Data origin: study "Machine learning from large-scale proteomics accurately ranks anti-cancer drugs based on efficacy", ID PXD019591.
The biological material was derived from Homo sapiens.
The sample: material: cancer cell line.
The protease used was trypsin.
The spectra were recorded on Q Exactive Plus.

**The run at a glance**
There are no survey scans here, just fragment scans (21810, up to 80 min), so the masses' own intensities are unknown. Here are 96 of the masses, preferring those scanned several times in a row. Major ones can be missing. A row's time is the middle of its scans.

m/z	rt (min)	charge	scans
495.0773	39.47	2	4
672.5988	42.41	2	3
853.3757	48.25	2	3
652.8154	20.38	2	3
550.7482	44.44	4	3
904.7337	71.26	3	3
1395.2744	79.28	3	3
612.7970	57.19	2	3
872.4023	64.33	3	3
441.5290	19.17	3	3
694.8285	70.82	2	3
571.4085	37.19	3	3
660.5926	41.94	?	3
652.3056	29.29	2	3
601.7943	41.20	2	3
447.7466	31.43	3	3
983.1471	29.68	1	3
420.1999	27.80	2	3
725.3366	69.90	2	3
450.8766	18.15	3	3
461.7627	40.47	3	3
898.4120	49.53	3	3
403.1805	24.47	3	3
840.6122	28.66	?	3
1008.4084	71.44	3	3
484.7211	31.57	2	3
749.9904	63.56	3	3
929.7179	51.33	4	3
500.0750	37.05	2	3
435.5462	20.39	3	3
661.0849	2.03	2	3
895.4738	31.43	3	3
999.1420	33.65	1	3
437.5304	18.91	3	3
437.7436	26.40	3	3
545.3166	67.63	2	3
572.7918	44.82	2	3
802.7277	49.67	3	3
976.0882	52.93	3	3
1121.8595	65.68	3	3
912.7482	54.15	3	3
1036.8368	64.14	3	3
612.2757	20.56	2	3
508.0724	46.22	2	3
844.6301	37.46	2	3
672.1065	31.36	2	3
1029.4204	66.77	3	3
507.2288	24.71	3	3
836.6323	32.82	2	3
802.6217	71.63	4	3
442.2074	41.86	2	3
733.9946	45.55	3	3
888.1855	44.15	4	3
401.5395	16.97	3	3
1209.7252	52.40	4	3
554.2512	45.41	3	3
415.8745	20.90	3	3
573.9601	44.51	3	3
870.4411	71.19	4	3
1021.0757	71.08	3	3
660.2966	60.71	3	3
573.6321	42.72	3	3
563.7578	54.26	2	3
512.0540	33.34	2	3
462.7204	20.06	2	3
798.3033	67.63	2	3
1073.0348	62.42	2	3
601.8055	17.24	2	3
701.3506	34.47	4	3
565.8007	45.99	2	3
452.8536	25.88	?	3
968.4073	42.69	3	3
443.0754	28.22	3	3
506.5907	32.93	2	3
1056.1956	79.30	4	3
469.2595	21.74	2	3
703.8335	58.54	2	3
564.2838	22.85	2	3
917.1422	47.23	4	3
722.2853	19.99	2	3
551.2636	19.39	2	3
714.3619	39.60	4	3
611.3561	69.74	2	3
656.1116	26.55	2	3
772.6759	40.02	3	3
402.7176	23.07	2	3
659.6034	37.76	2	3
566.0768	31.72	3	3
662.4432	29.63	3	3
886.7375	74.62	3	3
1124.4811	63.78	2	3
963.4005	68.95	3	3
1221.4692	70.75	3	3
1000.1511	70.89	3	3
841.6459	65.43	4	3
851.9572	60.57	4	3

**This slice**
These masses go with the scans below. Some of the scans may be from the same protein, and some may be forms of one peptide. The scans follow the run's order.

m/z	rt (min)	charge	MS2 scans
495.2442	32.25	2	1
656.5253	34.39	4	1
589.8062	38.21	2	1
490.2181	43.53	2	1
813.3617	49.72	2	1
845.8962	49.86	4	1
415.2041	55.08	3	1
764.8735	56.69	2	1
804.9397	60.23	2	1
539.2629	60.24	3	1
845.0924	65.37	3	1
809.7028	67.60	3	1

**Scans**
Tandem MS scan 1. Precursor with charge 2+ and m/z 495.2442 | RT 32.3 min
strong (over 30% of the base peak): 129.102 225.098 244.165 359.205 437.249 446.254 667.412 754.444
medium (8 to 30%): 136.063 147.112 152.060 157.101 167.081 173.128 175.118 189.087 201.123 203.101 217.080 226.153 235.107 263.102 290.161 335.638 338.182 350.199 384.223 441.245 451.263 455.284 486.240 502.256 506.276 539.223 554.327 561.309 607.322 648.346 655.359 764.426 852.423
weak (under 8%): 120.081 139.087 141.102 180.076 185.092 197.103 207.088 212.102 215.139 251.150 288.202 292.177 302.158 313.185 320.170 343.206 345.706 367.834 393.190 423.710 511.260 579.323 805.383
Peaks accounted for: 147.112 (y1+ +K) | 244.165 (y2+ +P) | 539.223 (y5+ +GAS[Phospho]) | 852.423 (y8+ +SLI) | 225.098 (b2+ +HS) | 338.182 (b3+ +L) | 451.263 (b4+ +I) | 579.323 (b6+ +GA) | 290.161 (b6++) | 129.102 (y1-H2O+) | 226.153 (y2-H2O+) | 313.185 (y3-H3PO4+) | 384.223 (y4-H3PO4+) | 441.245 (y5-H3PO4+) | 554.327 (y6-H3PO4+) | 667.412 (y7-H3PO4+) | 754.444 (y8-H3PO4+) | 207.088 (b2-H2O+) | 320.170 (b3-H2O+) | 561.309 (b6-H2O+) | 648.346 (b7-H3PO4+) | 197.103 (a2+) | 446.254 (precursor-H3PO4++) | 486.240 (precursor-H2O++) | 173.128 (SL-CO internal) | 201.123 (SL internal)
Peptide call: HSLIGAS[Phospho]PK
Reliability: high

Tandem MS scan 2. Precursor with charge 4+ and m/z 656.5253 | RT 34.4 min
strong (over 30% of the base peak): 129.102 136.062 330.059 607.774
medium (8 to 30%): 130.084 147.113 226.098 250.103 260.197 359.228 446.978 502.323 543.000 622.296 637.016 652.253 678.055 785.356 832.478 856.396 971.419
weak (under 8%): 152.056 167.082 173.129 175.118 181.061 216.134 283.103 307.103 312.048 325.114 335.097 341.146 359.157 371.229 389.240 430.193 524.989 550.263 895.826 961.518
Peaks accounted for: 147.113 (y1+ +K) | 260.197 (y2+ +L) | 389.240 (y3+ +E) | 502.323 (y4+ +I) | 359.228 (y6++ +SK) | 832.478 (y7+ +D) | 961.518 (y8+ +E) | 129.102 (y1-H2O+) | 130.084 (y1-NH3+) | 371.229 (y3-H2O+) | 283.103 (b3-NH3+)
Peptide call: QNGS[Phospho]NDSDRYSDNEEDSKIELK
Reliability: very low
Runners-up: QNGSNDS[Phospho]DRYSDNEEDSKIELK [very low]; QNGSNDSDRYS[Phospho]DNEEDSKIELK [very low]; QNGSNDSDRY[Phospho]SDNEEDSKIELK [very low]

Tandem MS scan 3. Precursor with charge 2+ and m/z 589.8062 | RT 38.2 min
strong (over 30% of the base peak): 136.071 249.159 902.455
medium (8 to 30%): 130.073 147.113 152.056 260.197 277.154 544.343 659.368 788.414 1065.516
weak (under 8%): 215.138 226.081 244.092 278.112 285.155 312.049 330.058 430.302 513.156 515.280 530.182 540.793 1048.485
Peaks accounted for: 147.113 (y1+ +K) | 260.197 (y2+ +I) | 430.302 (y4+ +GI) | 544.343 (y5+ +N) | 659.368 (y6+ +D) | 788.414 (y7+ +E) | 902.455 (y8+ +N) | 1065.516 (y9+ +Y) | 277.154 (b2+ +IY) | 1048.485 (y9-NH3+) | 249.159 (a2+) | 226.081 (NE-H2O internal) | 244.092 (NE internal) | 278.112 (YN internal) | 285.155 (NGI internal)
Peptide call: IYNEDNGIIK
Reliability: high

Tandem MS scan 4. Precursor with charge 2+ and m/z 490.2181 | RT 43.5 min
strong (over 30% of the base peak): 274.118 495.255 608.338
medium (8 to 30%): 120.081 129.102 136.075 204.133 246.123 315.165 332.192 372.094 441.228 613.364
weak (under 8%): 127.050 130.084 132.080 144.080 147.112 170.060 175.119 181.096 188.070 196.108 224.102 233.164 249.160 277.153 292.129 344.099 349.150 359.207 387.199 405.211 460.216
Peaks accounted for: 147.112 (y1+ +K) | 204.133 (y2+ +G) | 332.192 (y3+ +Q) | 495.255 (y4+ +Y) | 608.338 (y5+ +I) | 372.094 (b3+ +S[Phospho]GF) | 129.102 (y1-H2O+) | 130.084 (y1-NH3+) | 315.165 (y3-NH3+) | 127.050 (b2-H3PO4+) | 274.118 (b3-H3PO4+) | 387.199 (b4-H3PO4+) | 344.099 (a3+) | 441.228 (precursor-H3PO4++) | 249.160 (IY-CO internal) | 277.153 (IY internal) | 292.129 (YQ internal) | 349.150 (YQG internal) | 405.211 (IYQ internal) | 120.081 (immonium F) | 136.075 (immonium Y)
Peptide call: S[Phospho]GFIYQGK
Reliability: high

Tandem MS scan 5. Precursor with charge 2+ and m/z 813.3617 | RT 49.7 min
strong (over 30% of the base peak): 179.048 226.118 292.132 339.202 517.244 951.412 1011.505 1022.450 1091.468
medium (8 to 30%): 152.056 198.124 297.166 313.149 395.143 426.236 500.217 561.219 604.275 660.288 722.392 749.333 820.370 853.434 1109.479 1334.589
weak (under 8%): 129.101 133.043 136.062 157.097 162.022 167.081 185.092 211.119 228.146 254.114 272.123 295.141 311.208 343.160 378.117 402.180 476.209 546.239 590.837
Peaks accounted for: 179.048 (y1+ +C[Carbamidomethyl]) | 292.132 (y2+ +L) | 517.244 (y4+ +PQ) | 604.275 (y5+ +S) | 228.146 (b2+ +AR) | 395.143 (b3+ +S[Phospho]) | 749.333 (b7+) | 820.370 (b8+ +A) | 951.412 (b9+ +M) | 476.209 (b9++) | 1022.450 (b10+ +A) | 1109.479 (b11+ +S) | 1334.589 (b13+ +PQ) | 500.217 (y4-NH3+) | 211.119 (b2-NH3+) | 297.166 (b3-H3PO4+) | 378.117 (b3-NH3+) | 561.219 (b5-H2O+) | 660.288 (b6-H2O+) | 722.392 (b8-H3PO4+) | 402.180 (b8-NH3++) | 853.434 (b9-H3PO4+) | 1011.505 (b11-H3PO4+) | 1091.468 (b11-H2O+) | 546.239 (b11-H2O++) | 157.097 (PS-CO internal) | 167.081 (PS-H2O internal) | 185.092 (PS internal) | 198.124 (PQ-CO internal) | 226.118 (PQ internal) | 295.141 (SPQ-H2O internal) | 313.149 (SPQ internal) | 339.202 (PQL internal) | 426.236 (SPQL internal) | 133.043 (immonium C(cam))
Peptide call: ARS[Phospho]PSVAAMASPQLC[Carbamidomethyl]
Reliability: high

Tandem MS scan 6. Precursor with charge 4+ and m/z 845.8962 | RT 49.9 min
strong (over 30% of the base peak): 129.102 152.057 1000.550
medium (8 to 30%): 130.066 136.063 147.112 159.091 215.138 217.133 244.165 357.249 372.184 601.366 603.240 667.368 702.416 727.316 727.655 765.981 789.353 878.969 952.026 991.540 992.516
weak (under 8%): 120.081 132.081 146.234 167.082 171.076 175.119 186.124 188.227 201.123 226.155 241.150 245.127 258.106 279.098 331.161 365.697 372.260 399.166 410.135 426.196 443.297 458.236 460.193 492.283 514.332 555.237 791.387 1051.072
Peaks accounted for: 147.112 (y1+ +K) | 244.165 (y2+ +P) | 372.260 (y3+ +K) | 443.297 (y4+ +A) | 514.332 (y5+ +A) | 601.366 (y6+ +S) | 702.416 (y7+ +T) | 952.026 (y17++) | 1000.550 (y18++ +P) | 667.368 (y18+++) | 1051.072 (y19++ +T) | 129.102 (y1-H2O+) | 226.155 (y2-H2O+) | 991.540 (y18-H2O++) | 372.184 (b4-H3PO4+) | 331.161 (TSAA internal) | 159.091 (immonium W)
Peptide call: SKSS[Phospho]PTS[Phospho]PTSC[Carbamidomethyl]TPPPRPPVLEEWTSAAKPK
Reliability: very low
Runners-up: SKS[Phospho]SPTS[Phospho]PTSC[Carbamidomethyl]TPPPRPPVLEEWTSAAKPK [very low]; S[Phospho]KSSPTS[Phospho]PTSC[Carbamidomethyl]TPPPRPPVLEEWTSAAKPK [very low]; SKSS[Phospho]PTSPTS[Phospho]C[Carbamidomethyl]TPPPRPPVLEEWTSAAKPK [very low]

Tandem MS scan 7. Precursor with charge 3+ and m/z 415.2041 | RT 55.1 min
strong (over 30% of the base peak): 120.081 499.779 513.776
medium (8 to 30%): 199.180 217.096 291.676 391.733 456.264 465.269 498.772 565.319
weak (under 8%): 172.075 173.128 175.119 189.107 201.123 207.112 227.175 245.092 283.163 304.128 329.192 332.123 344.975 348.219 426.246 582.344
Peaks accounted for: 175.119 (y1+ +R) | 329.192 (y3+ +PG) | 582.344 (y5+ +PR) | 291.676 (y5++) | 348.219 (y6++ +L) | 391.733 (y7++ +S) | 465.269 (y8++ +F) | 565.319 (y5-NH3+) | 283.163 (y5-NH3++) | 456.264 (y8-H2O++) | 499.779 (y9-H3PO4++) | 217.096 (b2-H3PO4+) | 173.128 (SL-CO internal) | 201.123 (SL internal) | 120.081 (immonium F)
Peptide call: FS[Phospho]FSLPRPGR
Reliability: high

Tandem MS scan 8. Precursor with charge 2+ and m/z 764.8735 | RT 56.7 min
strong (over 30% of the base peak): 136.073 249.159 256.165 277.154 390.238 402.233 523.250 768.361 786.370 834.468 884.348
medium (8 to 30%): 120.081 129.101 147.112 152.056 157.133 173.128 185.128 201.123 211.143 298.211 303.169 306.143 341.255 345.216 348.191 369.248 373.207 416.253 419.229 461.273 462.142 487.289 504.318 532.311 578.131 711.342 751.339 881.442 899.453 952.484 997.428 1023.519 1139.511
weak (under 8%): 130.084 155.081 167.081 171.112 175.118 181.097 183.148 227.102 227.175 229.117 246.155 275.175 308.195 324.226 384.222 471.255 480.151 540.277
Peaks accounted for: 147.112 (y1+ +K) | 402.233 (y4+ +PSA) | 884.348 (y9+) | 997.428 (y10+ +L) | 1139.511 (y12+ +AA) | 277.154 (b2+ +YL) | 390.238 (b3+ +L) | 461.273 (b4+ +A) | 532.311 (b5+ +A) | 129.101 (y1-H2O+) | 130.084 (y1-NH3+) | 201.123 (y2-NH3+) | 384.222 (y4-H2O+) | 471.255 (y5-H3PO4+) | 786.370 (y9-H3PO4+) | 899.453 (y10-H3PO4+) | 249.159 (a2+) | 504.318 (a5+) | 157.133 (LA-CO internal) | 171.112 (LG internal) | 185.128 (LA internal) | 227.175 (LL internal) | 256.165 (LAA internal) | 298.211 (LLA internal) | 369.248 (LLAA internal) | 136.073 (immonium Y)
Peptide call: YLLAALGGNSS[Phospho]PSAK
Reliability: fairly high

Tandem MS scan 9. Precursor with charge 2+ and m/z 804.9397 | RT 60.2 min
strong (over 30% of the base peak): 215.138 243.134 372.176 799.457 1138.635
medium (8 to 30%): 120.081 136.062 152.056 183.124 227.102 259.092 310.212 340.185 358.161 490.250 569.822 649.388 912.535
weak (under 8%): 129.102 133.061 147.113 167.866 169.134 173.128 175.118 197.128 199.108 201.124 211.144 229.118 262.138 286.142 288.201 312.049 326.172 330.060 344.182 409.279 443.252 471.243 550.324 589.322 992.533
Peaks accounted for: 147.113 (y1+ +K) | 262.138 (y2+ +D) | 490.250 (y4+ +VE) | 589.322 (y5+ +V) | 799.457 (y7+ +PL) | 912.535 (y8+ +L) | 1138.635 (y10+ +PE) | 569.822 (y10++) | 243.134 (b2+ +IE) | 372.176 (b3+ +E) | 471.243 (b4+ +V) | 129.102 (y1-H2O+) | 215.138 (a2+) | 344.182 (a3+) | 443.252 (a4+) | 169.134 (VP-CO internal) | 197.128 (VP internal) | 199.108 (PE-CO internal) | 201.124 (EV-CO internal) | 211.144 (LP internal) | 227.102 (PE internal) | 229.118 (EV internal) | 259.092 (EE internal) | 310.212 (PLV internal) | 326.172 (EVP internal) | 340.185 (PEL internal) | 358.161 (EEV internal) | 409.279 (PLVV internal) | 550.324 (PELPL internal) | 649.388 (PELPLV internal)
Peptide call: IEEVPELPLVVEDK
Reliability: high

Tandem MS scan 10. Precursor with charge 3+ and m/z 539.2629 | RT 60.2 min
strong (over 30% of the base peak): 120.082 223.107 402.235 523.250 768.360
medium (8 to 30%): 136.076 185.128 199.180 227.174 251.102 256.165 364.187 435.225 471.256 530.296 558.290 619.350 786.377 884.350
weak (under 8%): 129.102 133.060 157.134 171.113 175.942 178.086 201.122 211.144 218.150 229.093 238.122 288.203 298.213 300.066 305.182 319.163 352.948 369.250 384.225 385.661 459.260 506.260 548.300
Relative to scan 8, this peptide measures about 87.03 Da heavier. The peaks in common include that scan's y4+ and y9+. Shifted by that mass: scan 8's b2+ to 364.187 (b3+ here), b5+ to 619.350 (b6+ here).
Peaks accounted for: 218.150 (y2+ +AK) | 305.182 (y3+ +S) | 402.235 (y4+ +P) | 385.661 (y7++ +NSS[Phospho]) | 884.350 (y9+ +GG) | 251.102 (b2+ +SY) | 364.187 (b3+ +L) | 619.350 (b6+ +LAA) | 129.102 (y1-H2O+) | 201.122 (y2-NH3+) | 384.225 (y4-H2O+) | 471.256 (y5-H3PO4+) | 558.290 (y6-H3PO4+) | 786.377 (y9-H3PO4+) | 459.260 (b4-H2O+) | 530.296 (b5-H2O+) | 223.107 (a2+) | 157.134 (LA-CO internal) | 171.113 (LG internal) | 185.128 (LA internal) | 199.180 (LL-CO internal) | 227.174 (LL internal) | 229.093 (GGN internal) | 256.165 (LAA internal) | 298.213 (LLA internal) | 369.250 (LLAA internal) | 136.076 (immonium Y)
Peptide call: SYLLAALGGNSS[Phospho]PSAK
Reliability: fairly high
Runners-up: SYLLAALGGNS[Phospho]SPSAK [very low]

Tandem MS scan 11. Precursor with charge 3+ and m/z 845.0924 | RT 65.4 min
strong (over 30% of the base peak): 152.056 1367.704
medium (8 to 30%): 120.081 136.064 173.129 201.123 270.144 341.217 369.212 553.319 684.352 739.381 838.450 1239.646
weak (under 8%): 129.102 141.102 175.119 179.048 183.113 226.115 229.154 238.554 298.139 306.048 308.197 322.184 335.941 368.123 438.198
Peaks accounted for: 175.119 (y1+ +R) | 553.319 (y4+ +HLQ) | 739.381 (y6+ +AD) | 838.450 (y7+ +V) | 1239.646 (y11+) | 1367.704 (y13+ +GA) | 684.352 (y13++) | 201.123 (b2+ +SI) | 368.123 (b3+ +S[Phospho]) | 183.113 (b2-H2O+) | 270.144 (b3-H3PO4+) | 369.212 (b4-H3PO4+) | 173.129 (a2+)
Peptide call: SIS[Phospho]VEGSSLLIGASNSLVADHLQR
Reliability: medium
Runners-up: SISVEGSS[Phospho]LLIGASNSLVADHLQR [very low]; SISVEGS[Phospho]SLLIGASNSLVADHLQR [very low]

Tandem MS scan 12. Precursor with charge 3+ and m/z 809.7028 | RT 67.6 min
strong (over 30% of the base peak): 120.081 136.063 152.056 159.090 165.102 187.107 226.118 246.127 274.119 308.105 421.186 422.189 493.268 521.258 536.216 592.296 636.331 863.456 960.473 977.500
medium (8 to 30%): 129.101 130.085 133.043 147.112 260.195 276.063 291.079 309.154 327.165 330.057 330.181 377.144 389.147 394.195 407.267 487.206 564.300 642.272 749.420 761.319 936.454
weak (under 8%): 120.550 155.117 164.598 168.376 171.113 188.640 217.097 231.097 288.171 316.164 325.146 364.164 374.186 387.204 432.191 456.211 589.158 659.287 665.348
Peaks accounted for: 147.112 (y1+ +K) | 260.195 (y2+ +L) | 407.267 (y3+ +F) | 636.331 (y5+ +ND) | 749.420 (y6+ +I) | 863.456 (y7+ +N) | 977.500 (y8+ +N) | 308.105 (b2+ +FC[Carbamidomethyl]) | 421.186 (b3+ +L) | 536.216 (b4+ +D) | 761.319 (b6+ +PQ) | 129.101 (y1-H2O+) | 130.085 (y1-NH3+) | 960.473 (y8-NH3+) | 309.154 (PQT-H2O internal) | 327.165 (PQT internal) | 377.144 (NDF internal) | 389.147 (C[Carbamidomethyl]LD internal) | 642.272 (PQTEAD internal) | 120.081 (immonium F) | 133.043 (immonium C(cam))
Peptide call: FC[Carbamidomethyl]LDPQTEADC[Carbamidomethyl]INNINDFLK
Reliability: high

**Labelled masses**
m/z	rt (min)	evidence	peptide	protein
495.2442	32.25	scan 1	HSLIGAS[Phospho]PK	RBL1
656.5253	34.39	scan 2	QNGS[Phospho]NDSDRYSDNEEDSKIELK (site uncertain)	TMPO
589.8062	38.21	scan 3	IYNEDNGIIK	RPL4
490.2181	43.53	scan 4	S[Phospho]GFIYQGK	ARHGEF6 (or a close relative)
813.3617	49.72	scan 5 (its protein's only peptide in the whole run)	ARS[Phospho]PSVAAMASPQLC[Carbamidomethyl]	MPST (rests on one peptide)
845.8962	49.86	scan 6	SKSS[Phospho]PTS[Phospho]PTSC[Carbamidomethyl]TPPPRPPVLEEWTSAAKPK (only a guess)	RASGRP2, if the peptide is right
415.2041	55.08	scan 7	FS[Phospho]FSLPRPGR	RASGRP2
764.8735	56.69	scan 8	YLLAALGGNSS[Phospho]PSAK	RPLP2
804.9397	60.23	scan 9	IEEVPELPLVVEDK	RPL4
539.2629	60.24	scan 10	SYLLAALGGNSS[Phospho]PSAK (site uncertain)	RPLP2
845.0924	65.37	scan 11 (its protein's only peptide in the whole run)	SIS[Phospho]VEGSSLLIGASNSLVADHLQR (site uncertain)	OFD1 (rests on one peptide)
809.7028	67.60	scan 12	FC[Carbamidomethyl]LDPQTEADC[Carbamidomethyl]INNINDFLK	ARHGEF6

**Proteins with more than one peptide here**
- Scans 3 and 9: 2 peptides of Large ribosomal subunit protein uL4 (RPL4, P36578). These scans cover residues 144-157 and 210-219 of its 427 residues.
- Scans 4 and 12: 2 peptides of Rho guanine nucleotide exchange factor 6 (ARHGEF6, Q15052). These scans cover residues 56-75 and 488-495 of its 776 residues. 1 of the peptides could also come from a close relative.
- Scans 8 and 10: 2 peptides of Large ribosomal subunit protein P2 (RPLP2, P05387). These scans cover residues 6-21 of its 115 residues.